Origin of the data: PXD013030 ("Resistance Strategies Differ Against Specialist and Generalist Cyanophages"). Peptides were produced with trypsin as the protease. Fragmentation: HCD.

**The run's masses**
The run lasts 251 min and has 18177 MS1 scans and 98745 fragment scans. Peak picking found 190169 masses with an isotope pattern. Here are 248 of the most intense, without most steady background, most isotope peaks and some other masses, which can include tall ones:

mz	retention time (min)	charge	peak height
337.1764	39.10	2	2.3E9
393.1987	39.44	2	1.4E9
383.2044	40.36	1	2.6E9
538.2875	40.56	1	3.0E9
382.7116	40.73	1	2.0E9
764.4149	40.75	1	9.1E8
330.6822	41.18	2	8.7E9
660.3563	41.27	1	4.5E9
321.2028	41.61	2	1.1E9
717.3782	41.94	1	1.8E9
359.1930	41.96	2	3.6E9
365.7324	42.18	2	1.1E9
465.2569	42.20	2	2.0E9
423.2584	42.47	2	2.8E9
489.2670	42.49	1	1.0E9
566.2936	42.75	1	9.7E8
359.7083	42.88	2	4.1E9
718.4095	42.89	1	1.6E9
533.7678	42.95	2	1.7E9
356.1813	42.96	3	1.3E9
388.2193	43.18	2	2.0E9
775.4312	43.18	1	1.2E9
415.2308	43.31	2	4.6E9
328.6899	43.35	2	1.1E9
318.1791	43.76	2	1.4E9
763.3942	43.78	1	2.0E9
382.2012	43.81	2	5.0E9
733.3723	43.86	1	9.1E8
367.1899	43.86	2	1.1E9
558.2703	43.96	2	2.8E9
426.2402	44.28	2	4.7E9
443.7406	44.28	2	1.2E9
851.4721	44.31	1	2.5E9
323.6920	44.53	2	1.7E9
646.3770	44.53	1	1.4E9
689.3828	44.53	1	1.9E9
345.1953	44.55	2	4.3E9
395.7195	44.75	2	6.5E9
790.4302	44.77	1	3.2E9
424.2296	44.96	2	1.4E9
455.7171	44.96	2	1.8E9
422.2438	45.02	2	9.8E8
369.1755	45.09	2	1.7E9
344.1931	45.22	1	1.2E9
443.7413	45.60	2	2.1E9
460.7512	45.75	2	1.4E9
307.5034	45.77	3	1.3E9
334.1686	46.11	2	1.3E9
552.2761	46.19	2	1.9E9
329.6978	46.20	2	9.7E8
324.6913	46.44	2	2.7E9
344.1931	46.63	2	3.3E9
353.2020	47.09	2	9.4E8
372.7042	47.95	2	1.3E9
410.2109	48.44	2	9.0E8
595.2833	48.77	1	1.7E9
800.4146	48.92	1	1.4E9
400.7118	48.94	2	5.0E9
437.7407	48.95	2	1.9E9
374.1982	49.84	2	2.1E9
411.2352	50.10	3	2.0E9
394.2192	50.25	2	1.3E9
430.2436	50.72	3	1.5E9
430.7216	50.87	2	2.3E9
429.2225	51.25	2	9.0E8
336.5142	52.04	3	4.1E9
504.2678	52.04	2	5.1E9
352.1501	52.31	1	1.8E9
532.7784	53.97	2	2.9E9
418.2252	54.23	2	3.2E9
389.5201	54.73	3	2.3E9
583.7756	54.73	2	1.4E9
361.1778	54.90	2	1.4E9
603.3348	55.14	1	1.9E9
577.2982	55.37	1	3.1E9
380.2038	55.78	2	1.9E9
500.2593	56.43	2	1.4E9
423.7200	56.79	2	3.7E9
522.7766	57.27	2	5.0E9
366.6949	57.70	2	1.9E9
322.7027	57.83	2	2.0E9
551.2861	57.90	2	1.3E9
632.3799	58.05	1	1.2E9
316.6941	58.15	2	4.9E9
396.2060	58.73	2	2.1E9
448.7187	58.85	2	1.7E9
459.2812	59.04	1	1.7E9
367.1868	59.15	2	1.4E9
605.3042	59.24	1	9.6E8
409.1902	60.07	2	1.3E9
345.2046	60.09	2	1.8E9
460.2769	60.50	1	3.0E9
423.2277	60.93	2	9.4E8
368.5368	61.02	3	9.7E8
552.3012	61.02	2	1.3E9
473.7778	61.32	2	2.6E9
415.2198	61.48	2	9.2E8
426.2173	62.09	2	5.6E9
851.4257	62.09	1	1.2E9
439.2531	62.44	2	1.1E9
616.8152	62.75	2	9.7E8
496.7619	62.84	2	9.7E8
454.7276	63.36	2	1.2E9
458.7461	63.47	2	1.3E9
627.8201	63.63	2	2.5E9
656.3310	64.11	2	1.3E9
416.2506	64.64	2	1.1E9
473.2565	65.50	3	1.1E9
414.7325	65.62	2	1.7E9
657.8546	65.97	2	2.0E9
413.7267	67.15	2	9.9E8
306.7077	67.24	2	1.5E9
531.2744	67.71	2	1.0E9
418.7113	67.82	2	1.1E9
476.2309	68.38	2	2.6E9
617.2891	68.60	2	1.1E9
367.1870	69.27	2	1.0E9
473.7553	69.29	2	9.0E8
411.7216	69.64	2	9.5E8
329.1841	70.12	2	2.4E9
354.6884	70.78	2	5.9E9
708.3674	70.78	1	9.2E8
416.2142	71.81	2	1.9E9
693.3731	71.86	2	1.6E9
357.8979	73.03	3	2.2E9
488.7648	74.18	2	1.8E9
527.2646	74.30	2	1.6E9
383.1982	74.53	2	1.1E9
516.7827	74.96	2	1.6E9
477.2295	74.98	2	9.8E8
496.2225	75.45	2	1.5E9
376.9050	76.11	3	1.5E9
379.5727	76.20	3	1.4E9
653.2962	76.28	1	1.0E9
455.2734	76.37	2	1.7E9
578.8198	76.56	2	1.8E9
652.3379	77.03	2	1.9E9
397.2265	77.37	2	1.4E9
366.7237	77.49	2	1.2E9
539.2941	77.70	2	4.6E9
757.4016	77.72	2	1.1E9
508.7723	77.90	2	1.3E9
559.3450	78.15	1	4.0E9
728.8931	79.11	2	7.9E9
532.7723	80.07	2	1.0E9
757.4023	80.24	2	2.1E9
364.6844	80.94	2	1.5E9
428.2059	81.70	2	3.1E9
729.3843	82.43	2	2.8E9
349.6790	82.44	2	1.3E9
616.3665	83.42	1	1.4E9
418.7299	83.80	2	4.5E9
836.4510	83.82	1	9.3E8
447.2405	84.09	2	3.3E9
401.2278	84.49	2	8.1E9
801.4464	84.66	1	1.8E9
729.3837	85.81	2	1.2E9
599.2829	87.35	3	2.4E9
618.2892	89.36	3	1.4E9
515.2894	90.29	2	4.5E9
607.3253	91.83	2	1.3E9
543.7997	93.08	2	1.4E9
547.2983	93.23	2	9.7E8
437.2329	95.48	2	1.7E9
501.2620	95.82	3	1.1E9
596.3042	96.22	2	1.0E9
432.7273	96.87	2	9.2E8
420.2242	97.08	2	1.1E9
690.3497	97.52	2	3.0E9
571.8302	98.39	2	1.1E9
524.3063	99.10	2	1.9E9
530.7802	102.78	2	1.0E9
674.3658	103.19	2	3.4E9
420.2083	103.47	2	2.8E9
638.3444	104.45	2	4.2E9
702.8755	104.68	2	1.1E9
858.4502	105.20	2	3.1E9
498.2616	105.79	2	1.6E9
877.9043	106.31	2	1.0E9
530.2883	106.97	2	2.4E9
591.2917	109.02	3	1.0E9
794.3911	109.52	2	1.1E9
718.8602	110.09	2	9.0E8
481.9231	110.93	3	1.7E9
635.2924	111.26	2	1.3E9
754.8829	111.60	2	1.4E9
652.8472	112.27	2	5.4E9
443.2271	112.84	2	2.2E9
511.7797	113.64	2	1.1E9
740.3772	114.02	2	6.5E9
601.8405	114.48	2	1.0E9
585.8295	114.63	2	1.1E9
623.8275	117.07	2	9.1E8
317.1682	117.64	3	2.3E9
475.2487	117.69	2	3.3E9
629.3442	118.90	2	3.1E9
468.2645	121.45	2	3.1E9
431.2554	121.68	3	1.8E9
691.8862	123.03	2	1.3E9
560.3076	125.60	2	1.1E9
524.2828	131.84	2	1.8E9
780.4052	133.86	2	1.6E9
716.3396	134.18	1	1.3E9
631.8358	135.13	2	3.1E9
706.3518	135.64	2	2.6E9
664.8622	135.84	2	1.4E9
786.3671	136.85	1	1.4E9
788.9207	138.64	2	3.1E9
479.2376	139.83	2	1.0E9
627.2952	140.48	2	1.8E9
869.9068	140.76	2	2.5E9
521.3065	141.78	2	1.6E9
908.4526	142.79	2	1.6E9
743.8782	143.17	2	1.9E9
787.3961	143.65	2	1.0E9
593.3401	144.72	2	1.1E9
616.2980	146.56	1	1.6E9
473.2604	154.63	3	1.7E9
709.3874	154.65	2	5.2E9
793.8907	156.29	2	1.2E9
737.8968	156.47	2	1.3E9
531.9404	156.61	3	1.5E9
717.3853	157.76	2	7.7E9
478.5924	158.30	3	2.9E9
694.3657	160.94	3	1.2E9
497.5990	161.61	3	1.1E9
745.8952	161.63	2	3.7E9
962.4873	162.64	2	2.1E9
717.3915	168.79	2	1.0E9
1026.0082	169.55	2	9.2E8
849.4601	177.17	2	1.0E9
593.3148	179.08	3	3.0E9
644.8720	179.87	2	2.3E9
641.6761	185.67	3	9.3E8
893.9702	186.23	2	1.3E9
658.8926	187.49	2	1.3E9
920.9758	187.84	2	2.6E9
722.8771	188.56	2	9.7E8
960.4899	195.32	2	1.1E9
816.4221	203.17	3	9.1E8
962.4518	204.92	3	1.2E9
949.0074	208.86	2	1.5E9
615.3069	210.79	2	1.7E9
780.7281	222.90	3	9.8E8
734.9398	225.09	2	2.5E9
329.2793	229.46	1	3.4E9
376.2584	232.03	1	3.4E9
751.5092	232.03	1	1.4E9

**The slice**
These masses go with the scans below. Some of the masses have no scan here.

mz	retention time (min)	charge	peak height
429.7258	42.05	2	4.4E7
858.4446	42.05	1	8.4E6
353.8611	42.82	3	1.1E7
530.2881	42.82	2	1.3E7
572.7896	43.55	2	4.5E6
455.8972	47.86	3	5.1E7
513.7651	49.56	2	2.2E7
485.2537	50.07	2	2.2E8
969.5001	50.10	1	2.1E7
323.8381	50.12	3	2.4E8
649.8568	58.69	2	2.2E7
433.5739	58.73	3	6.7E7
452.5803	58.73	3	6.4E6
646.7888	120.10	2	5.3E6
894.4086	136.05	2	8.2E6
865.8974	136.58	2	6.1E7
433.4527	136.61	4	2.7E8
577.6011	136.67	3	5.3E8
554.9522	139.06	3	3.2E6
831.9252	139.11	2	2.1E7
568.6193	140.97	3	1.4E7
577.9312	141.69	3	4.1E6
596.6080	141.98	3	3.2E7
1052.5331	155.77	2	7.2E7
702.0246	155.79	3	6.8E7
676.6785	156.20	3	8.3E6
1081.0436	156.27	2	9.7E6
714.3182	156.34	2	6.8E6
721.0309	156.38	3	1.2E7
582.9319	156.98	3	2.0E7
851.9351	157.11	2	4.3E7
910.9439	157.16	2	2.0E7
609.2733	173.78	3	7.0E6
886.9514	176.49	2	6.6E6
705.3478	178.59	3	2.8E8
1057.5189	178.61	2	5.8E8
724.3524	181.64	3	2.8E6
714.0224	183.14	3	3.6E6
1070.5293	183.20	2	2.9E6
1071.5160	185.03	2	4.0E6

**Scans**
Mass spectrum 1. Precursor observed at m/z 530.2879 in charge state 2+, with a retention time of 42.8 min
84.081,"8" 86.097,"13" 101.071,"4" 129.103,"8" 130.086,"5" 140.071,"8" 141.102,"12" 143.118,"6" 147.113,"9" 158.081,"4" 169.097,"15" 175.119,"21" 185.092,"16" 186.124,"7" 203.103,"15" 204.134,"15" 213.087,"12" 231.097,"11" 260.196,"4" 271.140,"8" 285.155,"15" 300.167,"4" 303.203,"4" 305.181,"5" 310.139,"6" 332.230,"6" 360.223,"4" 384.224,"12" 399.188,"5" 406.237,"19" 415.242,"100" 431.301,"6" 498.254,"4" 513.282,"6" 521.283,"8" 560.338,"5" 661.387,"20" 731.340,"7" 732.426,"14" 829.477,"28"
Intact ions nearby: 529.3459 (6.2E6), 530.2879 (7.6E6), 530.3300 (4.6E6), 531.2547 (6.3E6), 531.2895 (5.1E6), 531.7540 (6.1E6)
Interpreted peaks: 84.081 = imm. K-NH3, 129.103 = y1-H2O, 130.086 = y1-NH3, 141.102 = internal PA-CO, 147.113 = y1, 169.097 = internal PA, 203.103 = a2, 213.087 = b2-H2O, 231.097 = b2, 310.139 = b3-H2O, 332.230 = y2, 399.188 = b4, 406.237 = y7-H2O^2+, 415.242 = y7^2+, 431.301 = y3, 498.254 = internal PATEV, 521.283 = precursor-H2O^2+, 560.338 = y4, 661.387 = y5, 732.426 = y6, 829.477 = y7
Ranked matches:
- ETPATEVK(cam)K | 0.70

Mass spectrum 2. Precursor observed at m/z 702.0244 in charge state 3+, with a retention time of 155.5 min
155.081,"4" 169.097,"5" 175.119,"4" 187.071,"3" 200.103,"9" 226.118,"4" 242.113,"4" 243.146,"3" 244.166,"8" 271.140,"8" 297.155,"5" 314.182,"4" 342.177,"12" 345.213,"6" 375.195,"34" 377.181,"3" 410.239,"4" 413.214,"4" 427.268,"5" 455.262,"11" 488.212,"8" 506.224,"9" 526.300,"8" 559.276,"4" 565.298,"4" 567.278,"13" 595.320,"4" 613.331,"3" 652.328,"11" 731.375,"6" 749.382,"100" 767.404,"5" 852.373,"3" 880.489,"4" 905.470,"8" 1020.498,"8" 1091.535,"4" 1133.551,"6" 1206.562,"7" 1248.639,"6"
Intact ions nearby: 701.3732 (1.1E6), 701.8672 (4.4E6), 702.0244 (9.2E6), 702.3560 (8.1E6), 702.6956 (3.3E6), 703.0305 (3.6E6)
Interpreted peaks: 187.071 = internal DA, 200.103 = b3, 242.113 = internal PSG, 243.146 = a4, 244.166 = y2, 271.140 = b4, 314.182 = a5, 342.177 = b5, 345.213 = y3, 375.195 = y7^2+, 427.268 = a6, 455.262 = b6, 506.224 = internal PSGYT, 526.300 = b7, 565.298 = y5, 595.320 = b8-H2O, 613.331 = b8, 652.328 = y6, 731.375 = y7-H2O, 749.382 = y7, 767.404 = b10-H2O, 880.489 = b11-H2O, 905.470 = y9, 1020.498 = y10, 1091.535 = y11, 1206.562 = y12
Ranked matches:
- GAAAALASATIDADGVPSGYTPK | 0.99

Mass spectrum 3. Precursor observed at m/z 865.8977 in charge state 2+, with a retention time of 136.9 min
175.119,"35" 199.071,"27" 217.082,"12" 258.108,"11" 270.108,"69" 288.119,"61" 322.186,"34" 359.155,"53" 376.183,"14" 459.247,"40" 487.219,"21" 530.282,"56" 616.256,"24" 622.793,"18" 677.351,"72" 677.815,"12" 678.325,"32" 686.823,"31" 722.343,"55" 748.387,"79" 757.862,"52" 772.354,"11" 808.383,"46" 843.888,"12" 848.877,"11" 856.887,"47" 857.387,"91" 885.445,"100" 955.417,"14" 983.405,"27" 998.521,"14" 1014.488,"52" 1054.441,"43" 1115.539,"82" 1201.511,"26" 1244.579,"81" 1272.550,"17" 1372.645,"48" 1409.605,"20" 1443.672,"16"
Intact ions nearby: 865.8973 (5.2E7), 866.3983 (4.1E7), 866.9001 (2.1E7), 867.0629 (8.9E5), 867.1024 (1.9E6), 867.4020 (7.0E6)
Interpreted peaks: 175.119 = y1, 199.071 = b2-H2O, 217.082 = b2, 258.108 = internal QE, 270.108 = b3-H2O, 288.119 = b3, 322.186 = y2, 359.155 = b4, 459.247 = y3, 487.219 = b5, 530.282 = y4, 616.256 = b6, 622.793 = y10^2+, 677.351 = y5, 677.815 = y11-H2O^2+, 686.823 = y11^2+, 722.343 = y12^2+, 748.387 = y6, 757.862 = y13^2+, 808.383 = y14^2+, 856.887 = precursor-H2O^2+, 857.387 = precursor-NH3^2+, 885.445 = y7, 955.417 = a9, 983.405 = b9, 1014.488 = y8, 1054.441 = b10, 1115.539 = y9, 1201.511 = b11, 1244.579 = y10, 1272.550 = b12, 1372.645 = y11, 1409.605 = b13, 1443.672 = y12
Ranked matches:
- DTAAQETEHAFAHFR | 0.99

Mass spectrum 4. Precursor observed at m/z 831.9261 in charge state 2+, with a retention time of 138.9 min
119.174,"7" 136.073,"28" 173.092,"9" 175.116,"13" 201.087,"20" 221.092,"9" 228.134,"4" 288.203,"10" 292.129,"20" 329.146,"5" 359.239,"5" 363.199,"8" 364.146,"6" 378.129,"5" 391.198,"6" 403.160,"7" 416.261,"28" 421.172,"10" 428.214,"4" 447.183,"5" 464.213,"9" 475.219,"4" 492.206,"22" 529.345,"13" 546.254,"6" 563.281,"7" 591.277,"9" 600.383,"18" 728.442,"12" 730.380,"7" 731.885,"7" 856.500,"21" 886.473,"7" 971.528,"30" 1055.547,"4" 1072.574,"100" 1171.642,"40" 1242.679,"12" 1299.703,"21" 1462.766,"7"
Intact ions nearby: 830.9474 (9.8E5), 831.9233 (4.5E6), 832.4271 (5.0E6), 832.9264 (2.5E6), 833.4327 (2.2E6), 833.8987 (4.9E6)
Interpreted peaks: 136.073 = imm. Y, 173.092 = a2, 175.116 = y1, 201.087 = b2, 221.092 = internal YG, 228.134 = internal GAV, 288.203 = y2, 292.129 = internal YGA, 359.239 = y3, 364.146 = b3, 391.198 = internal YGAV, 403.160 = b4-H2O, 416.261 = y4, 421.172 = b4, 464.213 = a5, 492.206 = b5, 529.345 = y5, 563.281 = a6, 591.277 = b6, 600.383 = y6, 728.442 = y7, 731.885 = y14^2+, 856.500 = y8, 971.528 = y9, 1055.547 = y10-NH3, 1072.574 = y10, 1171.642 = y11, 1242.679 = y12, 1299.703 = y13, 1462.766 = y14
Ranked matches:
- AEYGAVTDQQALGALR | 0.99

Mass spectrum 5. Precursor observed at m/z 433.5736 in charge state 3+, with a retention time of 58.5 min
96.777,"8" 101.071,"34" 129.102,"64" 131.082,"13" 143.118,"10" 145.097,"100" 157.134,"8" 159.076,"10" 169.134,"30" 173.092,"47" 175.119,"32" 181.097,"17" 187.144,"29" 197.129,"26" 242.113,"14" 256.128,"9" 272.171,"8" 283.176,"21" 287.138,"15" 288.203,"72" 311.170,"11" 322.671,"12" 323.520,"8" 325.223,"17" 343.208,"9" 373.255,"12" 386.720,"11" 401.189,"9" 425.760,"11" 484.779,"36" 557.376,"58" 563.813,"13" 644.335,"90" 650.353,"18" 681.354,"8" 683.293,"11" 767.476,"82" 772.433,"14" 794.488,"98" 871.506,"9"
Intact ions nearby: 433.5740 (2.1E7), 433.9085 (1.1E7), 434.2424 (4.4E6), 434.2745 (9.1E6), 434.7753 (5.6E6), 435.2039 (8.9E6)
Interpreted peaks: 131.082 = internal AS-CO, 145.097 = a2, 159.076 = internal AS, 169.134 = internal PV-CO, 173.092 = b2, 175.119 = y1, 197.129 = internal PV, 242.113 = b3-H2O, 256.128 = internal SAP, 283.176 = internal KPG, 288.203 = y2, 322.671 = y6^2+, 325.223 = internal PVK, 386.720 = y7^2+, 484.779 = y9^2+, 563.813 = y11^2+, 644.335 = y6, 772.433 = y7, 871.506 = y8
Ranked matches:
- TASAPVKPGSDLR | 0.99

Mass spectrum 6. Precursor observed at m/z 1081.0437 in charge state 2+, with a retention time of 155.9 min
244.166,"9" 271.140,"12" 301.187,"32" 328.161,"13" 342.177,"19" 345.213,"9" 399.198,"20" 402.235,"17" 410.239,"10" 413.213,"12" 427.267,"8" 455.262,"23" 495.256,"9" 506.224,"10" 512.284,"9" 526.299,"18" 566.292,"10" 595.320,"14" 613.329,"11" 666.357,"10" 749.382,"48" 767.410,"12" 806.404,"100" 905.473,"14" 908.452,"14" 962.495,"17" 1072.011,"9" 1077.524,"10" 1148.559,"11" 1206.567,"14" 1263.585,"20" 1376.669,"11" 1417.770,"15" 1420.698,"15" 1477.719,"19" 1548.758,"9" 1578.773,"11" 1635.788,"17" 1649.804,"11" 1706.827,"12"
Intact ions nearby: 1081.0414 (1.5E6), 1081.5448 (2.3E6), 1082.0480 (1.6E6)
Interpreted peaks: 271.140 = b4, 301.187 = y2, 342.177 = b5, 402.235 = y3, 427.267 = a6, 455.262 = b6, 506.224 = internal PSGYT, 526.299 = b7, 595.320 = b8-H2O, 613.329 = b8, 666.357 = b9-H2O, 767.410 = b10-H2O, 806.404 = y7, 905.473 = y8, 962.495 = y9, 1077.524 = y10, 1148.559 = y11, 1263.585 = y12, 1376.669 = y13, 1477.719 = y14, 1548.758 = y15, 1578.773 = b19-H2O, 1635.788 = y16, 1706.827 = y17
Ranked matches:
- GAAAALASATIDADGVPSGYTPK(cam) | 0.25
- GAAAALASATIDAD(cam)GVPSGYTPK | 0.25

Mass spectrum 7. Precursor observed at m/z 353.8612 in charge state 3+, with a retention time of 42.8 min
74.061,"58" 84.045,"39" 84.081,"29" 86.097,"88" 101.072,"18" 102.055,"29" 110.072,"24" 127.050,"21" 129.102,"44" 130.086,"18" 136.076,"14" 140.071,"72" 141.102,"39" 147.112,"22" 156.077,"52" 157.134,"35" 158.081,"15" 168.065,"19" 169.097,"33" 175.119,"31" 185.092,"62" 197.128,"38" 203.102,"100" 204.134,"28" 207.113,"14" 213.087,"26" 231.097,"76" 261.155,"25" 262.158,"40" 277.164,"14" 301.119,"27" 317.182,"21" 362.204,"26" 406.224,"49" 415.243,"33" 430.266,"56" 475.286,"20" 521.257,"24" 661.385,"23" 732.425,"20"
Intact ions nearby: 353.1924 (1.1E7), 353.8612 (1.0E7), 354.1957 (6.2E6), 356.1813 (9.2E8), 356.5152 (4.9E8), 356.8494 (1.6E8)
Interpreted peaks: 74.061 = y1^2+, 84.045 = imm. E-H2O, 84.081 = imm. K-NH3, 102.055 = a1, 129.102 = y1-H2O, 130.086 = y1-NH3, 147.112 = y1, 203.102 = a2, 213.087 = b2-H2O, 231.097 = b2, 277.164 = y7^3+, 415.243 = y7^2+, 661.385 = y5, 732.425 = y6
Ranked matches:
- ETPATEVK(cam)K | 0.45
- ETPATE(cam)VKK | 0.30

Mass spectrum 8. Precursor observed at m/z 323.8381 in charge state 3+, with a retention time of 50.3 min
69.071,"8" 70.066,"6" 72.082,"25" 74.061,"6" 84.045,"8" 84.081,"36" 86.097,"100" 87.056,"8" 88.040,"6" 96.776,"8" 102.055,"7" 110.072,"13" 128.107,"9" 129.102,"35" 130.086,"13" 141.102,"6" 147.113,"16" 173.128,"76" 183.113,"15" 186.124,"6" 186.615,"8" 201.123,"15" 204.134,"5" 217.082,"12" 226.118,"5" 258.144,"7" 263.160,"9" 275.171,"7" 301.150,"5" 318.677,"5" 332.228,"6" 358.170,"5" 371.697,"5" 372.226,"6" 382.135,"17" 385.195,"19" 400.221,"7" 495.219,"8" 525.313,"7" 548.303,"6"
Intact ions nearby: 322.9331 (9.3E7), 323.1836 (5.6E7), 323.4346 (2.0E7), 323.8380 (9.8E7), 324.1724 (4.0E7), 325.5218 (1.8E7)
Interpreted peaks: 74.061 = y1^2+, 84.045 = imm. E-H2O, 84.081 = imm. K-NH3, 86.097 = imm. L/I, 88.040 = imm. D, 102.055 = imm. E, 110.072 = imm. H, 129.102 = y1-H2O, 130.086 = y1-NH3, 147.113 = y1, 173.128 = a2, 183.113 = b2-H2O, 201.123 = b2, 258.144 = y2-NH3, 263.160 = y4^2+, 275.171 = y2, 318.677 = y5-H2O^2+, 382.135 = internal DEH, 385.195 = y6^2+, 495.219 = internal IDEH, 525.313 = y4
Ranked matches:
- SIDEHIQK | 0.98

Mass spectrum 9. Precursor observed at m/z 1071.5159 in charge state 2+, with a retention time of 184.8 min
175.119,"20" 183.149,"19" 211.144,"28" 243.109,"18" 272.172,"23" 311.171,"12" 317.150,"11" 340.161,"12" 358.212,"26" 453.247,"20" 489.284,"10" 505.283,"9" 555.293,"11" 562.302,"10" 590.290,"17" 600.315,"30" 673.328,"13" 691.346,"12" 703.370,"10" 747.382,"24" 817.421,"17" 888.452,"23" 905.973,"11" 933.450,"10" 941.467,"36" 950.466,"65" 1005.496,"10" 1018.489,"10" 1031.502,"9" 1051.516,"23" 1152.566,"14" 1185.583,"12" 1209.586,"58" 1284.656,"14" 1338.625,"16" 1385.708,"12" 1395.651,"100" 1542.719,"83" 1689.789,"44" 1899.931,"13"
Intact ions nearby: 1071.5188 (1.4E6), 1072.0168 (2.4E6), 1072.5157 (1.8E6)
Interpreted peaks: 175.119 = y1, 183.149 = internal PL-CO, 211.144 = internal PL, 243.109 = b3, 340.161 = b4, 358.212 = internal PLF, 453.247 = b5, 505.283 = internal PLFF, 562.302 = internal PLFFG, 590.290 = y5, 600.315 = b6, 691.346 = internal PLFFGE, 703.370 = y6, 747.382 = b7, 817.421 = y7, 888.452 = y8, 933.450 = b9, 941.467 = y17-H2O^2+, 950.466 = y17^2+, 1005.496 = y18-H2O^2+, 1051.516 = y9, 1152.566 = y10, 1209.586 = y11, 1338.625 = y12, 1395.651 = y13, 1542.719 = y14, 1689.789 = y15, 1899.931 = y17
Ranked matches:
- GGQPLFFGEGTYANLS(fo)QTAR | 0.55
- GGQPLFFGEGTYANLSQT(fo)AR | 0.35

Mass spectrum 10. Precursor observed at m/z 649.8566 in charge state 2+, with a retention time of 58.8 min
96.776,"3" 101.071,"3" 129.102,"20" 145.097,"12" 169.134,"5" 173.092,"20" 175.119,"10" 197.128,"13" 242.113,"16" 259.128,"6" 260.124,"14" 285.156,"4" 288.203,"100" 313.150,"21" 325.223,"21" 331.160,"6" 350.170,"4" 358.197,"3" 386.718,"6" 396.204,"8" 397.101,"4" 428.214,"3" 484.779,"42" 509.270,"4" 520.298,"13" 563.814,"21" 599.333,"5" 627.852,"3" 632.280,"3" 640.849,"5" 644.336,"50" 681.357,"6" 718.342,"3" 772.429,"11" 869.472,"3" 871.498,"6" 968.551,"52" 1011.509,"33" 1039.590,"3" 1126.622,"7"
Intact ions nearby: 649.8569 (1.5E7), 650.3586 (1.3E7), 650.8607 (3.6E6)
The same neutral mass as scan 5, at another charge and at about the same time. Shared peaks include that scan's y1, y2, y6, y7, y7^2+, y8, y9^2+ and y11^2+.
Interpreted peaks: 145.097 = a2, 169.134 = internal PV-CO, 173.092 = b2, 175.119 = y1, 197.128 = internal PV, 242.113 = b3-H2O, 260.124 = b3, 288.203 = y2, 313.150 = b4-H2O, 325.223 = internal PVK, 331.160 = b4, 386.718 = y7^2+, 428.214 = b5, 484.779 = y9^2+, 509.270 = b6-H2O, 520.298 = y10^2+, 563.814 = y11^2+, 599.333 = y12^2+, 640.849 = precursor-H2O^2+, 644.336 = y6, 772.429 = y7, 871.498 = y8, 968.551 = y9, 1011.509 = b11, 1039.590 = y10, 1126.622 = y11
Ranked matches:
- TASAPVKPGSDLR | 0.99

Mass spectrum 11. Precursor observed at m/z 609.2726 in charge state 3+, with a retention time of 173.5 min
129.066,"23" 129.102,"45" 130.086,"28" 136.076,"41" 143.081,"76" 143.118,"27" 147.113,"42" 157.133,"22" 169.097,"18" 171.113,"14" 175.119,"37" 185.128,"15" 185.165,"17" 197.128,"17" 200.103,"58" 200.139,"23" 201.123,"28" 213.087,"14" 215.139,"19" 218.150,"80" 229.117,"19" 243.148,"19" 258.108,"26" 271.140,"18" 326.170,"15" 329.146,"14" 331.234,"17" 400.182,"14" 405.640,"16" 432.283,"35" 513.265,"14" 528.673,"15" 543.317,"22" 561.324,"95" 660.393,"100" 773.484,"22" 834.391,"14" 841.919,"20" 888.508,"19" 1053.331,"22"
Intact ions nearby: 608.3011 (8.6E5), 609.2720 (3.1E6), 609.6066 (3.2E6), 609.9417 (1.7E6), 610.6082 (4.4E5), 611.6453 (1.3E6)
Interpreted peaks: 129.066 = internal AG, 129.102 = y1-H2O, 130.086 = y1-NH3, 143.081 = b2, 147.113 = y1, 157.133 = internal LA-CO, 185.128 = internal LA, 197.128 = internal TI-H2O, 200.103 = b3, 200.139 = y2-H2O, 201.123 = y2-NH3, 215.139 = internal TI, 218.150 = y2, 229.117 = internal DL, 258.108 = internal GAE, 271.140 = b4, 329.146 = internal AGAE, 331.234 = y3, 400.182 = b5, 432.283 = y4, 513.265 = b6, 543.317 = y5-H2O, 561.324 = y5, 660.393 = y6, 773.484 = y7, 888.508 = y8, 1053.331 = b11
Ranked matches:
- AAGAELAGDEDLVETIAK, carrying an iron(III) ion in place of three protons (+52.911 Da) at an undetermined site | 0.90

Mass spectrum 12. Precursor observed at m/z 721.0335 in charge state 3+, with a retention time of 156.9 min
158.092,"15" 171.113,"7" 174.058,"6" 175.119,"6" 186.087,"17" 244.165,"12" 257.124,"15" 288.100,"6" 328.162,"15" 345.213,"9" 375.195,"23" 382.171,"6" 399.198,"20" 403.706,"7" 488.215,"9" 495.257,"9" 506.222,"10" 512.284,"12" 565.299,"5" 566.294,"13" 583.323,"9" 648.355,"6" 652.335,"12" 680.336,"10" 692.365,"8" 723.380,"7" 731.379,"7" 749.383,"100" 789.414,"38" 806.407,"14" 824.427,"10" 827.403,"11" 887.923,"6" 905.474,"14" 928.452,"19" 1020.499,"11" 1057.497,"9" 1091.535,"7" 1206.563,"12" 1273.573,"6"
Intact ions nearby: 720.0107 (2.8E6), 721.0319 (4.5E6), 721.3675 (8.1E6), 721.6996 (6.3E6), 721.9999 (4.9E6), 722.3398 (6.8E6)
Compared with scan 2, the neutral mass is about 57.03 Da heavier. The peaks in common include that scan's y5, y6, y7, y7^2+, y9, y10, y11 and y12. Moved by the same mass: that scan's b3 to 257.124, b4 to 328.162, b5 to 399.198, b6 to 512.284, b7 to 583.323.
Interpreted peaks: 158.092 = a2, 186.087 = b2, 244.165 = y2, 257.124 = b3, 328.162 = b4, 345.213 = y3, 375.195 = y7^2+, 399.198 = b5, 506.222 = internal PSGYT, 512.284 = b6, 565.299 = y5, 583.323 = b7, 652.335 = y6, 723.380 = b9-H2O, 731.379 = y7-H2O, 749.383 = y7, 824.427 = b10-H2O, 905.474 = y9, 1020.499 = y10, 1091.535 = y11, 1206.563 = y12
Ranked matches:
- (cam)-GAAAALASATIDADGVPSGYTPK | 0.70

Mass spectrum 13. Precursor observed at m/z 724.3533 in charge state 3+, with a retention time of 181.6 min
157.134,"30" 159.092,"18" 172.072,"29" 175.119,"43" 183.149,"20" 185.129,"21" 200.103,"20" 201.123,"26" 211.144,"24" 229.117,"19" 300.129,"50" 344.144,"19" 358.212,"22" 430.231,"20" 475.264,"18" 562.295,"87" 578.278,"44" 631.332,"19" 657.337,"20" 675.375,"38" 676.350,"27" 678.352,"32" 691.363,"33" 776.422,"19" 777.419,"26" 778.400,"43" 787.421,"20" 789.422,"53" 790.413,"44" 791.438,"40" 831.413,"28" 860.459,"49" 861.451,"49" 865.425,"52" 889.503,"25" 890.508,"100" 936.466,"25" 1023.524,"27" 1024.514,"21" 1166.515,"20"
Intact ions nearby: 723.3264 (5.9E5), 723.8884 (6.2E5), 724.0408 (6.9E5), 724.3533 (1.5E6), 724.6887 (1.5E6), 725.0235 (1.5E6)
Interpreted peaks: 172.072 = b2, 175.119 = y1, 300.129 = b3, 358.212 = internal PLF, 430.231 = internal LSQT, 475.264 = y4, 562.295 = y5, 657.337 = b6, 675.375 = y6, 789.422 = y7, 860.459 = y8, 936.466 = y17^2+, 1023.524 = y9
Ranked matches:
- (cam)-GGQPLFFGEGTYANLSQTAR | 0.70

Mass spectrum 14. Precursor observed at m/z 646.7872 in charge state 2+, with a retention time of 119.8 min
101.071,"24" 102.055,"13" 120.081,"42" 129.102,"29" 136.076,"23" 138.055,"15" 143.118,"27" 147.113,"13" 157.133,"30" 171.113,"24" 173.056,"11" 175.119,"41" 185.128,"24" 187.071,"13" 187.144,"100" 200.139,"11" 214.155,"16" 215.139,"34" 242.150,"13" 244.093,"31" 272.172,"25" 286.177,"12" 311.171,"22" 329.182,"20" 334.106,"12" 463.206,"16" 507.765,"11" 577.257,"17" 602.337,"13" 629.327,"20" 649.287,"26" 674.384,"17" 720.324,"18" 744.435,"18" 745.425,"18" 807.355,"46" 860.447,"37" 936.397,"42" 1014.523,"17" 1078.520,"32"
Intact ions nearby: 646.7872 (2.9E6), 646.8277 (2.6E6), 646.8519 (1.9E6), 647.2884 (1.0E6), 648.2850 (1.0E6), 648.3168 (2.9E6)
Interpreted peaks: 101.071 = imm. Q, 102.055 = imm. E, 175.119 = y1, 187.071 = b2, 244.093 = b3, 463.206 = y3, 649.287 = y4, 720.324 = y5, 807.355 = y6, 936.397 = y7
Ranked matches:
- ADGLESAWC(cam)QR | 0.99

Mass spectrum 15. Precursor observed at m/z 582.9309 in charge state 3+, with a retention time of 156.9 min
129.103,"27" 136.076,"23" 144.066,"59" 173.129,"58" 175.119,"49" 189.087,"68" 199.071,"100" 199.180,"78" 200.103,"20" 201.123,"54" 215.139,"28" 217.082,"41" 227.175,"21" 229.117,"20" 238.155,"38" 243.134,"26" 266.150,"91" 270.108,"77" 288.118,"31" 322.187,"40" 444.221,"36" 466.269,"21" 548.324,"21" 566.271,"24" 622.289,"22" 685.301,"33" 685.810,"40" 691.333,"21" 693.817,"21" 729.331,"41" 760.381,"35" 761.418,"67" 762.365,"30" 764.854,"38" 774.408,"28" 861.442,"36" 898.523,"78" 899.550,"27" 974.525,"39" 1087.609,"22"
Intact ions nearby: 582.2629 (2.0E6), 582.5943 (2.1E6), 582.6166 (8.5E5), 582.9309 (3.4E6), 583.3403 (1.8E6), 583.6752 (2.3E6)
Interpreted peaks: 175.119 = y1, 189.087 = a2, 199.071 = b2-H2O, 217.082 = b2, 270.108 = b3-H2O, 288.118 = b3, 322.187 = y2, 566.271 = y9^2+, 685.810 = y11-H2O^2+
Ranked matches:
- DTAAQETEH(ox)AFAHFR | 0.20
- DTAAQETEHAFAH(ox)FR | 0.20

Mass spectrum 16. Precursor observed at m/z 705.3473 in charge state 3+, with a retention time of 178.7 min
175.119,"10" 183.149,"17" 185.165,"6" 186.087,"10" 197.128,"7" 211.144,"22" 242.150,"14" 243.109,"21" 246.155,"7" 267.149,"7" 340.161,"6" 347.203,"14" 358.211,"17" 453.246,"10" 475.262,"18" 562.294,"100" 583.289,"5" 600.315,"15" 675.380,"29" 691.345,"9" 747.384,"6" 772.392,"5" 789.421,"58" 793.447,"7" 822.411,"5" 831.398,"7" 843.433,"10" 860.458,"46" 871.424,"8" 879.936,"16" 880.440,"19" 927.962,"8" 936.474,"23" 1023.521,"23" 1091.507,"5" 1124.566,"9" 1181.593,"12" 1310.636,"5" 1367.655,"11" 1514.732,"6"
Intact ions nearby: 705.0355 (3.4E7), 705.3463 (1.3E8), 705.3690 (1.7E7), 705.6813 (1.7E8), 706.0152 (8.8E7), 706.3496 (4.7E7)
Interpreted peaks: 175.119 = y1, 183.149 = internal PL-CO, 186.087 = internal GQ, 211.144 = internal PL, 243.109 = b3, 246.155 = y2, 340.161 = b4, 347.203 = y3, 358.211 = internal PLF, 453.246 = b5, 475.262 = y4, 562.294 = y5, 583.289 = b6-NH3, 600.315 = b6, 675.380 = y6, 691.345 = internal PLFFGE, 747.384 = b7, 772.392 = y7-NH3, 789.421 = y7, 831.398 = y15^2+, 843.433 = y8-NH3, 860.458 = y8, 927.962 = y17-NH3^2+, 936.474 = y17^2+, 1023.521 = y9, 1091.507 = b11, 1124.566 = y10, 1181.593 = y11, 1310.636 = y12, 1367.655 = y13, 1514.732 = y14
Ranked matches:
- GGQPLFFGEGTYANLSQTAR | 0.99

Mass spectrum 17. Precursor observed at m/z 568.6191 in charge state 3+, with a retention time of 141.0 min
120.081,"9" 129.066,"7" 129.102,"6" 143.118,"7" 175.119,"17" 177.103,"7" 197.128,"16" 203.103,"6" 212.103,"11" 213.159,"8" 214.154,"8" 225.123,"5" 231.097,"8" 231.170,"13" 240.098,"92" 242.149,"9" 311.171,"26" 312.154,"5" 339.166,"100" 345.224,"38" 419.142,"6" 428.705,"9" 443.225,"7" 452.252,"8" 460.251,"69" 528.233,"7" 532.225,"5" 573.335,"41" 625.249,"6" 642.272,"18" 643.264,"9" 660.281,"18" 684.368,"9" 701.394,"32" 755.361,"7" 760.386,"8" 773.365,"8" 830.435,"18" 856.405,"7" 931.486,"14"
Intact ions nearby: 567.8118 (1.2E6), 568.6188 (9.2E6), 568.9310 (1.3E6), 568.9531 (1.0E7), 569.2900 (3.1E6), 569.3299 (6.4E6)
Interpreted peaks: 175.119 = y1, 203.103 = internal TE-CO, 214.154 = a2, 225.123 = b2-NH3, 231.097 = internal TE, 242.149 = b2, 311.171 = b3-H2O, 312.154 = b3-NH3, 345.224 = y3, 419.142 = internal SDTD, 443.225 = y4-NH3, 460.251 = y4, 528.233 = b5-NH3, 573.335 = y5, 642.272 = b6-H2O, 660.281 = b6, 684.368 = y6-NH3, 701.394 = y6, 755.361 = b7-H2O, 773.365 = b7, 830.435 = y7, 856.405 = b8-H2O, 931.486 = y8
Ranked matches:
- QLSDTDITEQIN(deam)GLR | 0.99

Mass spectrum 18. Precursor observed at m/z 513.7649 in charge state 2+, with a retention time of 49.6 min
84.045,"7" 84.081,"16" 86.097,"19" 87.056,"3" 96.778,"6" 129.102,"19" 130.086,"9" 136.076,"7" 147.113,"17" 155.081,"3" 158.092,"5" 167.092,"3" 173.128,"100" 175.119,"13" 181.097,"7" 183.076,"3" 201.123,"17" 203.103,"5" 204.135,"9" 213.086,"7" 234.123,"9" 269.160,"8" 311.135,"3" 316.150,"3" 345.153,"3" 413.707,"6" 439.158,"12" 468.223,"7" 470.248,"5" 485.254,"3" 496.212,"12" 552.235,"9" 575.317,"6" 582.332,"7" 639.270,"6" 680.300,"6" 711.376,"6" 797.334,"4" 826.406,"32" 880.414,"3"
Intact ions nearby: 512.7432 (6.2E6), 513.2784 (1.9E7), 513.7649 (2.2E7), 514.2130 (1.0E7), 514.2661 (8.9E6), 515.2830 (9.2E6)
Against scan 8, this peptide measures about 57.02 Da heavier. Shared peaks include scan 8's b2 and y1. Moved by the same mass, divided by the ion's charge: scan 8's y4 to 582.332, y6^2+ to 413.707.
Interpreted peaks: 84.045 = imm. E-H2O, 84.081 = imm. K-NH3, 86.097 = imm. L/I, 129.102 = y1-H2O, 130.086 = y1-NH3, 147.113 = y1, 173.128 = a2, 201.123 = b2, 311.135 = b5-H2O^2+, 316.150 = b3, 413.707 = y6^2+, 439.158 = internal DEH(cam), 470.248 = y7^2+, 582.332 = y4, 639.270 = b5, 711.376 = y5, 826.406 = y6, 880.414 = b7
Ranked matches:
- SIDEH(cam)IQK | 0.75

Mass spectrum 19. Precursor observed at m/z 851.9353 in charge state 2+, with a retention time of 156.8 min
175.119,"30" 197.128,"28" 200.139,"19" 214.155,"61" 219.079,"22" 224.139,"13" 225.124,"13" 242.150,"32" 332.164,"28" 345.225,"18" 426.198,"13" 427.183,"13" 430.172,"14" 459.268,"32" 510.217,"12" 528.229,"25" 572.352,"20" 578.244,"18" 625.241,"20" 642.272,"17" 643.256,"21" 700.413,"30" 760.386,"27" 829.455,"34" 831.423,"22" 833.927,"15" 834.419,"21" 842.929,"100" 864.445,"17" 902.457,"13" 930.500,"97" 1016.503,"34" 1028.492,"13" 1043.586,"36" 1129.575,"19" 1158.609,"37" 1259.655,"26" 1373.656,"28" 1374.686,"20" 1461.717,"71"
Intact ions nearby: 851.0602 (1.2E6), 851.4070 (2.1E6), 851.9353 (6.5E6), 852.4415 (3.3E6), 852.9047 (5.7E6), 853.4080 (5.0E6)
Against scan 17, this peptide measures about 0.98 Da lighter. Shared peaks include scan 17's b2, y1 and y3. Shifted by that mass: that scan's y4 to 459.268, y5 to 572.352, y6 to 700.413, y7 to 829.455, y8 to 930.500.
Interpreted peaks: 175.119 = y1, 214.155 = a2, 224.139 = b2-H2O, 225.124 = b2-NH3, 242.150 = b2, 345.225 = y3, 426.198 = b4-H2O, 427.183 = b4-NH3, 459.268 = y4, 528.229 = b5-NH3, 572.352 = y5, 642.272 = b6-H2O, 643.256 = b6-NH3, 700.413 = y6, 829.455 = y7, 842.929 = precursor-H2O^2+, 930.500 = y8, 1043.586 = y9, 1158.609 = y10, 1259.655 = y11, 1374.686 = y12, 1461.717 = y13
Ranked matches:
- QLSDTDITEQINGLR | 0.99

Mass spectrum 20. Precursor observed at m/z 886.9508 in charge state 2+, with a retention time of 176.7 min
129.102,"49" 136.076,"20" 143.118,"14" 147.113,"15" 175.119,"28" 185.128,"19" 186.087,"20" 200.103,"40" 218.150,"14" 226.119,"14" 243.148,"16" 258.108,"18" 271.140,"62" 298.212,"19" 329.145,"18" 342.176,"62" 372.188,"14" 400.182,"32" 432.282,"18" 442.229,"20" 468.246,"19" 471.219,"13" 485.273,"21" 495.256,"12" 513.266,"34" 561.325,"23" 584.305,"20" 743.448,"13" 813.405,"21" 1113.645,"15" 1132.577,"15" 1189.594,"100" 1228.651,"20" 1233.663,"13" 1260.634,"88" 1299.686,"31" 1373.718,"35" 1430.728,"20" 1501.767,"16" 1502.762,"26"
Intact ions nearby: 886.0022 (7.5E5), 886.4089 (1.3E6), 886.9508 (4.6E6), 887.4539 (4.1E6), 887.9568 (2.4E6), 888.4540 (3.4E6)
Against scan 11, the neutral mass is about 52.91 Da lighter. Shared peaks include that scan's b3, b4, b5, b6, y1, y2, y4 and y5.
Interpreted peaks: 129.102 = y1-H2O, 147.113 = y1, 185.128 = internal LA, 200.103 = b3, 218.150 = y2, 258.108 = internal GAE, 271.140 = b4, 329.145 = internal AGAE, 372.188 = a5, 400.182 = b5, 432.282 = y4, 485.273 = a6, 495.256 = b6-H2O, 513.266 = b6, 561.325 = y5, 584.305 = b7, 1132.577 = y10, 1189.594 = y11, 1260.634 = y12, 1373.718 = y13, 1502.762 = y14
Ranked matches:
- AAGAELAGDEDLVETIAK | 0.99

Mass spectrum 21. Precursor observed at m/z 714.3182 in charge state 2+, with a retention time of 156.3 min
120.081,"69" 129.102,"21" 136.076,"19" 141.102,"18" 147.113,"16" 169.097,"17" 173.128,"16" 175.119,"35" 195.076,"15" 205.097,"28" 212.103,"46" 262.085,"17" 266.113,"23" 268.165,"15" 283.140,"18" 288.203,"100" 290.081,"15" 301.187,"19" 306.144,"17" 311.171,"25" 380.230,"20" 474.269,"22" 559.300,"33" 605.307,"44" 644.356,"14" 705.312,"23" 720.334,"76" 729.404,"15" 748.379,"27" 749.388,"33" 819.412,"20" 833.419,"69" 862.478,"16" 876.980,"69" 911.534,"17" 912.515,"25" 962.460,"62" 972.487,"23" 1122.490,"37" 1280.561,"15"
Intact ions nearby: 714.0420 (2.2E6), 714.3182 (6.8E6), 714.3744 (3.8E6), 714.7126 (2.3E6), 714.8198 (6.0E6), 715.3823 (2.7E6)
Interpreted peaks: 120.081 = imm. F, 175.119 = y1, 205.097 = b2, 262.085 = internal TC(cam), 288.203 = y2, 290.081 = internal C(cam)E, 306.144 = b3, 474.269 = y4, 605.307 = y5, 705.312 = precursor-H2O^2+, 720.334 = y6, 833.419 = y7, 962.460 = y8, 1122.490 = y9, 1280.561 = y11
Ranked matches:
- FGTC(cam)ELDMADLR | 0.99

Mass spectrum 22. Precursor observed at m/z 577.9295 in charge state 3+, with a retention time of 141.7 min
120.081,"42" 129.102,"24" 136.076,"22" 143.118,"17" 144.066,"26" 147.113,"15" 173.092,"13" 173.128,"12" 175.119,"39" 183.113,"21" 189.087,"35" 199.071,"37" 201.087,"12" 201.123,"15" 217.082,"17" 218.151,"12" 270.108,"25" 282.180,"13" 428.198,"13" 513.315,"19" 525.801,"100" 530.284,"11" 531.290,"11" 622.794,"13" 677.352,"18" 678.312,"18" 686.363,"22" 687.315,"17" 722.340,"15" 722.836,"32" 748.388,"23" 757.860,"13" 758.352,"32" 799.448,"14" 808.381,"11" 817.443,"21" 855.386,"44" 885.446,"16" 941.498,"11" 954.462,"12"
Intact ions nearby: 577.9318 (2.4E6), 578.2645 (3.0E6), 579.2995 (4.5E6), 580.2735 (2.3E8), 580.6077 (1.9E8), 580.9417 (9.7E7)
Relative to scan 3, the neutral mass is about 0.99 Da heavier. Recurring here: scan 3's b2, y1, y4, y5, y6, y7 and y10^2+. Moved by the same mass, divided by the ion's charge: scan 3's y11^2+ to 687.315, y12^2+ to 722.836, y13^2+ to 758.352.
Interpreted peaks: 120.081 = imm. F, 173.092 = internal TA, 175.119 = y1, 189.087 = a2, 199.071 = b2-H2O, 201.087 = internal AQ(deam), 217.082 = b2, 270.108 = b3-H2O, 530.284 = y4, 622.794 = y10^2+, 677.352 = y5, 678.312 = y11-H2O^2+, 687.315 = y11^2+, 722.836 = y12^2+, 748.388 = y6, 758.352 = y13^2+, 885.446 = y7
Ranked matches:
- DTAAQ(deam)ETEHAFAHFR | 0.95

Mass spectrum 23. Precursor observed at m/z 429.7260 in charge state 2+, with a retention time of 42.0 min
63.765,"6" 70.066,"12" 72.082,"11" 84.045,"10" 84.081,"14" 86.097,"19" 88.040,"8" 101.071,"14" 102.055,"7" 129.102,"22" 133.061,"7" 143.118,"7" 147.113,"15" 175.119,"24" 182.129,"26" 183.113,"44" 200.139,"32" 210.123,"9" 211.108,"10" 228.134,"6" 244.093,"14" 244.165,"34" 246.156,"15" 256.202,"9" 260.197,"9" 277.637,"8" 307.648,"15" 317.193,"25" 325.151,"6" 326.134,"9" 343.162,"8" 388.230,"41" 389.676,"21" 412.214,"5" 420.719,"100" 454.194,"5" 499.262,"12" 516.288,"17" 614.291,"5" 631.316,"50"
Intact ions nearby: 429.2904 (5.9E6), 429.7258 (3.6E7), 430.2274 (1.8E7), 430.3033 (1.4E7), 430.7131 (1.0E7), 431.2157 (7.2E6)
Interpreted peaks: 72.082 = imm. V, 84.045 = imm. Q-NH3, 88.040 = imm. D, 101.071 = a1, 175.119 = y1, 200.139 = a2, 210.123 = b2-H2O, 211.108 = b2-NH3, 228.134 = b2, 244.093 = internal DQ, 246.156 = y2, 307.648 = y6-NH3^2+, 317.193 = y3, 325.151 = b3-H2O, 326.134 = b3-NH3, 343.162 = b3, 388.230 = y4, 420.719 = precursor-H2O^2+, 454.194 = b4-NH3, 499.262 = y5-NH3, 516.288 = y5, 614.291 = y6-NH3, 631.316 = y6
Ranked matches:
- QVDQAAAR | 0.99

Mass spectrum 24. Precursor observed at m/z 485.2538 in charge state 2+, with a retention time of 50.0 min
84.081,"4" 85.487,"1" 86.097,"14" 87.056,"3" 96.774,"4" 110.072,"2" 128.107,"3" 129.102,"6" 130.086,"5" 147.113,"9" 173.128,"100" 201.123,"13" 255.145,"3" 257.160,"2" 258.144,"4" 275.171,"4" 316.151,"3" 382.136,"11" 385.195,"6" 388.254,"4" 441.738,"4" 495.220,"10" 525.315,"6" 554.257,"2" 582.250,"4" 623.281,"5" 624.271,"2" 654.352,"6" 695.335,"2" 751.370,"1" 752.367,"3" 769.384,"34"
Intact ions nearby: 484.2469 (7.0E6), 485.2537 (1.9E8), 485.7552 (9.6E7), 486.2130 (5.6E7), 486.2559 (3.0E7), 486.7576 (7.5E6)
The same neutral mass as scan 8, in a different charge state and at about the same time. Recurring here: that scan's b2, y1, y2, y4 and y6^2+.
Interpreted peaks: 84.081 = imm. K-NH3, 86.097 = imm. L/I, 110.072 = imm. H, 129.102 = y1-H2O, 130.086 = y1-NH3, 147.113 = y1, 173.128 = a2, 201.123 = b2, 257.160 = y2-H2O, 258.144 = y2-NH3, 275.171 = y2, 316.151 = b3, 382.136 = internal DEH, 385.195 = y6^2+, 388.254 = y3, 441.738 = y7^2+, 495.220 = internal IDEH, 525.315 = y4, 554.257 = a5, 582.250 = b5, 654.352 = y5, 695.335 = b6, 751.370 = y6-H2O, 769.384 = y6
Ranked matches:
- SIDEHIQK | 0.99

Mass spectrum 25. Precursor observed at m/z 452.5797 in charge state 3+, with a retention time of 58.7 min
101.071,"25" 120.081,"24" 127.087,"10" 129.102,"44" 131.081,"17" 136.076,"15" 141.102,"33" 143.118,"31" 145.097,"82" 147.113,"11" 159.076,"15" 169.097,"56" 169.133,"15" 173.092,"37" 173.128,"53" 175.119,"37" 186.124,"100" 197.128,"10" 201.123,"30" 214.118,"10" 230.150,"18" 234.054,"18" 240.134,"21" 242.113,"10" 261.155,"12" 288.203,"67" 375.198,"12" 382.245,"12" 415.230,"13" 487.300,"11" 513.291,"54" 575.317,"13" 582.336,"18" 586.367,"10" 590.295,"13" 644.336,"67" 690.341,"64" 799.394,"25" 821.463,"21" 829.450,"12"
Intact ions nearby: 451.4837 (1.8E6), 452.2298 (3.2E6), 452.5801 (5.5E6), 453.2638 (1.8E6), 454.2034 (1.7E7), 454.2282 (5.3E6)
Relative to scan 5, this peptide measures about 57.02 Da heavier. Shared peaks include scan 5's b2, y1, y2 and y6. Moved by the same mass, divided by the ion's charge: scan 5's y7 to 829.450, y7^2+ to 415.230, y9^2+ to 513.291.
Interpreted peaks: 145.097 = a2, 173.092 = b2, 175.119 = y1, 242.113 = b3-H2O, 288.203 = y2, 382.245 = internal PVK(cam), 415.230 = y7^2+, 513.291 = y9^2+, 644.336 = y6, 829.450 = y7
Ranked matches:
- TASAPVK(cam)PGSDLR | 0.90

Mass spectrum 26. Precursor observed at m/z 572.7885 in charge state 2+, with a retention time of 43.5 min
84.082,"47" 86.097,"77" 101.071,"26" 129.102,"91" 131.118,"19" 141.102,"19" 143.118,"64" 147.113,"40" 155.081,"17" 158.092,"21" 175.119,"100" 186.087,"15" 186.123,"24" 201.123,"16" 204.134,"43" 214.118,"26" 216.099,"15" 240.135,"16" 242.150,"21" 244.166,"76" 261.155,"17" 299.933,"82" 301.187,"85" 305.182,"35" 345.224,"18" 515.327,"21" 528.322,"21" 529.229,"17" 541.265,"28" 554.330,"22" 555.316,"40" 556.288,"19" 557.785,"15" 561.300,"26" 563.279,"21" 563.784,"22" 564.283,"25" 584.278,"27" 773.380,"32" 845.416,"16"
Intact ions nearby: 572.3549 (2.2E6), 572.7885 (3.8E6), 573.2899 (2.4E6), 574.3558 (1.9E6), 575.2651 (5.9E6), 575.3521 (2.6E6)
Interpreted peaks: 158.092 = y1-NH3, 175.119 = y1, 216.099 = b2, 345.224 = y3, 556.288 = a5, 561.300 = y5, 563.784 = precursor-H2O^2+, 564.283 = precursor-H2O^2+ isotope, 584.278 = b5, 773.380 = y7
Ranked matches:
- (cam)-SARPDSEAVR | 0.70

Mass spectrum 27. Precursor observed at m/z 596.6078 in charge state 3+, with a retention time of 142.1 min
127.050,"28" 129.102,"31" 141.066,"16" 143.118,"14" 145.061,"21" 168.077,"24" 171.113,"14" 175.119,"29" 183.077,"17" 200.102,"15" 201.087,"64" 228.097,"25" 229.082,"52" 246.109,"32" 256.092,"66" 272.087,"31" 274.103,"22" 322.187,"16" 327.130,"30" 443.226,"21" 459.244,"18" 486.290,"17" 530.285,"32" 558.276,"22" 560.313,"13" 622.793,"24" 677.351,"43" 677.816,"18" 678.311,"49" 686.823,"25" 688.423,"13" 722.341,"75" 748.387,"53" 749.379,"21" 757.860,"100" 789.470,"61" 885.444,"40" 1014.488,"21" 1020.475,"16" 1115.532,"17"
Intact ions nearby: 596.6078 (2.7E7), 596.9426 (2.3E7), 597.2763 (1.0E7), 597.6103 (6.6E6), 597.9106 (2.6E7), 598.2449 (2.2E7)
Against scan 3, this peptide measures about 57.02 Da heavier. Shared peaks include that scan's y6, y7, y8, y9, y10^2+, y11^2+, y12^2+ and y13^2+. Moved by the same mass: that scan's b2 to 274.103.
Interpreted peaks: 145.061 = a1, 175.119 = y1, 200.102 = internal AQ, 246.109 = a2, 256.092 = b2-H2O, 274.103 = b2, 322.187 = y2, 327.130 = b3-H2O, 443.226 = y7^2+, 459.244 = y3, 530.285 = y4, 558.276 = y9^2+, 622.793 = y10^2+, 677.351 = y5, 677.816 = y11-H2O^2+, 678.311 = y11-NH3^2+, 686.823 = y11^2+, 722.341 = y12^2+, 748.387 = y6, 757.860 = y13^2+, 885.444 = y7, 1014.488 = y8, 1115.532 = y9
Ranked matches:
- (cam)-DTAAQETEHAFAHFR | 0.60
- D(cam)TAAQETEHAFAHFR | 0.15

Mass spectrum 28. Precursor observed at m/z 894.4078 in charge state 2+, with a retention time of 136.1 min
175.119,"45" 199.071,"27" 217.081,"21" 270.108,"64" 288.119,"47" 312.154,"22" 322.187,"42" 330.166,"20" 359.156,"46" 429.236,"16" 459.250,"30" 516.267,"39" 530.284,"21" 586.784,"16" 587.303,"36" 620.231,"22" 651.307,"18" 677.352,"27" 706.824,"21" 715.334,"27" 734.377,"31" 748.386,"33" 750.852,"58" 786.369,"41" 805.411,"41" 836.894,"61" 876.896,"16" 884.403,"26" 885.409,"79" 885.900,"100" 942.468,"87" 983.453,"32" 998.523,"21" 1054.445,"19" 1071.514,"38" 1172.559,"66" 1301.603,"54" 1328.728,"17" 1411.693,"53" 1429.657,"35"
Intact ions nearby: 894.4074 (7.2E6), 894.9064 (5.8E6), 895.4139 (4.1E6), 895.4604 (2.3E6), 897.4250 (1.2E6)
Against scan 3, the neutral mass is about 57.02 Da heavier. Recurring here: that scan's b2, b3, b4, b10, y1 and y2. Shifted by that mass: that scan's y3 to 516.267, y4 to 587.303, y5 to 734.377, y6 to 805.411, y7 to 942.468.
Interpreted peaks: 175.119 = y1, 199.071 = b2-H2O, 217.081 = b2, 270.108 = b3-H2O, 288.119 = b3, 322.187 = y2, 359.156 = b4, 516.267 = y3, 586.784 = y9^2+, 587.303 = y4, 651.307 = y10^2+, 706.824 = y11-NH3^2+, 715.334 = y11^2+, 734.377 = y5, 750.852 = y12^2+, 786.369 = y13^2+, 805.411 = y6, 836.894 = y14^2+, 885.409 = precursor-H2O^2+, 885.900 = precursor-NH3^2+, 942.468 = y7, 1054.445 = b10, 1071.514 = y8, 1172.559 = y9, 1301.603 = y10, 1429.657 = y11
Ranked matches:
- DTAAQETEHAFAH(cam)FR | 0.60
- DTAAQETEH(cam)AFAHFR | 0.10

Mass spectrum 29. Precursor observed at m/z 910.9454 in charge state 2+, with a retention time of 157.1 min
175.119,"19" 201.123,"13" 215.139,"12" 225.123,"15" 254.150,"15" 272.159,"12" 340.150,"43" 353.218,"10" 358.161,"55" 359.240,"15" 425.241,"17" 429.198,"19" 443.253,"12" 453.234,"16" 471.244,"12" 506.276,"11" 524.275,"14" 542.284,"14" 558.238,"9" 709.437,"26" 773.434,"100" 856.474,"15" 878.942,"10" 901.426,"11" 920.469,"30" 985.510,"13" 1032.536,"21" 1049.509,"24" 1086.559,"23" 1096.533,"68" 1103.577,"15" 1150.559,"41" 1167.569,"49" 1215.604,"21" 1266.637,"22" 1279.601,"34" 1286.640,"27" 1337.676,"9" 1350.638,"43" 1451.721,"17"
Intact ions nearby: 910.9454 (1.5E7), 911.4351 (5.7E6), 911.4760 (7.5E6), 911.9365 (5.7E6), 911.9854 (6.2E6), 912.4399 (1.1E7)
Interpreted peaks: 175.119 = y1, 215.139 = a2, 225.123 = b2-H2O, 340.150 = b3-H2O, 358.161 = b3, 359.240 = y3, 429.198 = internal DIAE, 443.253 = a4, 453.234 = b4-H2O, 471.244 = b4, 506.276 = y4, 524.275 = b5-H2O, 542.284 = b5, 709.437 = y7-CH4SO, 773.434 = y7, 856.474 = y8-CH4SO, 878.942 = precursor-CH4SO^2+, 920.469 = y8, 985.510 = y9-CH4SO, 1049.509 = y9, 1086.559 = y10-CH4SO, 1150.559 = y10, 1215.604 = y11-CH4SO, 1279.601 = y11, 1286.640 = y12-CH4SO, 1350.638 = y12
Ranked matches:
- ELDIAETEM(ox)PGLM(ox)ALR | 0.99
Probably co-isolated: GITVNAVAPGFIATDM(ox)TK, charge 2, m/z 911.48; its peaks: 272.159 = b3, 1096.533 = y10, 1167.569 = y11, 1266.637 = y12, 1337.676 = y13, 1451.721 = y14

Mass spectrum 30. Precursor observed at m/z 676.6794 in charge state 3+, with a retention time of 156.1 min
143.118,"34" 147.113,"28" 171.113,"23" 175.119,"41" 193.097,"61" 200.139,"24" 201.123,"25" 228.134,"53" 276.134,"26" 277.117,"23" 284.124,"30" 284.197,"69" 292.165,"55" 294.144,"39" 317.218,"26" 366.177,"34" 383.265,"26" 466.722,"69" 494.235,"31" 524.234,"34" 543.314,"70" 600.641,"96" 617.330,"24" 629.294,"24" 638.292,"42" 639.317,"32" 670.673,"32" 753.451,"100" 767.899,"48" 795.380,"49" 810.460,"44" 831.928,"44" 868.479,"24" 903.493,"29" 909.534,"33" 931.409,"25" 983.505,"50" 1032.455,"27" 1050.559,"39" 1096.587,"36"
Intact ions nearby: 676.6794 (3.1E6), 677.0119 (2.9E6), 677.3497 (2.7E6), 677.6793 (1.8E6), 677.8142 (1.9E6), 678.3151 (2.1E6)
Interpreted peaks: 143.118 = internal GL-CO, 147.113 = y1, 171.113 = internal GL, 201.123 = a2, 284.124 = internal PEG, 317.218 = y3, 366.177 = b3, 466.722 = b9^2+, 494.235 = b5, 543.314 = y5, 600.641 = y17^3+, 617.330 = y11^2+, 638.292 = b12^2+, 670.673 = precursor-H2O^3+, 753.451 = y7, 767.899 = y14^2+, 795.380 = b8, 831.928 = y16^2+, 868.479 = y8, 983.505 = y9, 1096.587 = y10
Ranked matches:
- LDHGAPGFHLDDPLPEGLK | 0.99

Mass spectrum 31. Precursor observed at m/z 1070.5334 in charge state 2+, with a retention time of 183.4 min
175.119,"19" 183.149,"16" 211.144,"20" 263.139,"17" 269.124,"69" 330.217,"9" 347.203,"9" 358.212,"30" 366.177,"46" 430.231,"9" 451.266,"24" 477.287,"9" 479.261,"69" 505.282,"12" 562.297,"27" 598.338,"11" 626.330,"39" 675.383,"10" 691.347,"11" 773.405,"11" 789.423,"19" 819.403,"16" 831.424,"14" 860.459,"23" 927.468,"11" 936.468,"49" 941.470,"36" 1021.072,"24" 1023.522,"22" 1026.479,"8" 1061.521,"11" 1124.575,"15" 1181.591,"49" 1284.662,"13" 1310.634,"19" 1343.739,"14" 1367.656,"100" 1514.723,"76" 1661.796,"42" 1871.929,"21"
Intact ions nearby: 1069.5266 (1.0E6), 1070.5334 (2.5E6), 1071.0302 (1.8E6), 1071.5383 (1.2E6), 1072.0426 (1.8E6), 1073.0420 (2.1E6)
Compared with scan 16, this peptide measures about 26.03 Da heavier. Shared peaks include scan 16's y8, y9, y10, y11, y12, y13, y14 and y17^2+. Moved by the same mass: scan 16's b7 to 773.405.
Interpreted peaks: 175.119 = y1, 183.149 = internal PL-CO, 211.144 = internal PL, 269.124 = b3, 347.203 = y3, 358.212 = internal PLF, 366.177 = b4, 430.231 = internal LSQT, 451.266 = a5, 479.261 = b5, 505.282 = internal PLFF, 562.297 = y5, 598.338 = a6, 626.330 = b6, 675.383 = y6, 691.347 = internal PLFFGE, 773.405 = b7, 789.423 = y7, 860.459 = y8, 927.468 = y17-H2O^2+, 936.468 = y17^2+, 1023.522 = y9, 1061.521 = precursor-H2O^2+, 1124.575 = y10, 1181.591 = y11, 1310.634 = y12, 1367.656 = y13, 1514.723 = y14, 1661.796 = y15, 1871.929 = y17
Ranked matches:
- (+26)-GGQPLFFGEGTYANLSQTAR | 0.90

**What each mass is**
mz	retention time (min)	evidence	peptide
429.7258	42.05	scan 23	QVDQAAAR
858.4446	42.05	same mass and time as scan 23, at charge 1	QVDQAAAR
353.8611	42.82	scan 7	ETPATEVK(cam)K (only a guess)
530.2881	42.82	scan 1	ETPATEVK(cam)K (uncertain)
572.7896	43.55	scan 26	(cam)-SARPDSEAVR (uncertain)
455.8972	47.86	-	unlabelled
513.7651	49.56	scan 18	SIDEH(cam)IQK (uncertain)
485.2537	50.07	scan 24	SIDEHIQK
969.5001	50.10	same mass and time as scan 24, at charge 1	SIDEHIQK
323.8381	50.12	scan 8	SIDEHIQK
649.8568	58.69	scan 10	TASAPVKPGSDLR
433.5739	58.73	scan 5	TASAPVKPGSDLR
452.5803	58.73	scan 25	TASAPVK(cam)PGSDLR
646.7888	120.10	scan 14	ADGLESAWC(cam)QR
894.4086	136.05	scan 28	DTAAQETEHAFAH(cam)FR (uncertain)
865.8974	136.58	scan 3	DTAAQETEHAFAHFR
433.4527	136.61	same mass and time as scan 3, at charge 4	DTAAQETEHAFAHFR
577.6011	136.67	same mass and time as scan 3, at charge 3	DTAAQETEHAFAHFR
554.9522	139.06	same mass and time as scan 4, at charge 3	AEYGAVTDQQALGALR
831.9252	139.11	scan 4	AEYGAVTDQQALGALR
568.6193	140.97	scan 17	QLSDTDITEQIN(deam)GLR
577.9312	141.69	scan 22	DTAAQ(deam)ETEHAFAHFR
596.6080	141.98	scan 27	(cam)-DTAAQETEHAFAHFR (uncertain)
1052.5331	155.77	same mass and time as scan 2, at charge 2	GAAAALASATIDADGVPSGYTPK
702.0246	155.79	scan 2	GAAAALASATIDADGVPSGYTPK
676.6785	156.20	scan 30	LDHGAPGFHLDDPLPEGLK
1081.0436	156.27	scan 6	GAAAALASATIDADGVPSGYTPK(cam) (only a guess)
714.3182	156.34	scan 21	FGTC(cam)ELDMADLR
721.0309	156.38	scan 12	(cam)-GAAAALASATIDADGVPSGYTPK (uncertain)
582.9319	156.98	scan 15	DTAAQETEH(ox)AFAHFR (only a guess)
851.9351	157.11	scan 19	QLSDTDITEQINGLR
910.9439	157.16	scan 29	ELDIAETEM(ox)PGLM(ox)ALR
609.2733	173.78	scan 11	AAGAELAGDEDLVETIAK and an iron(III) ion in place of three protons (+52.911 Da), position not fixed by the fragments
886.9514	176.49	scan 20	AAGAELAGDEDLVETIAK
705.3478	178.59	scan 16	GGQPLFFGEGTYANLSQTAR
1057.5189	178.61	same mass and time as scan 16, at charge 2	GGQPLFFGEGTYANLSQTAR
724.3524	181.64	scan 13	(cam)-GGQPLFFGEGTYANLSQTAR (uncertain)
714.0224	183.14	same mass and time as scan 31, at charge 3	(+26)-GGQPLFFGEGTYANLSQTAR
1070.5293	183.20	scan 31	(+26)-GGQPLFFGEGTYANLSQTAR
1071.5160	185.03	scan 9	GGQPLFFGEGTYANLS(fo)QTAR (site uncertain)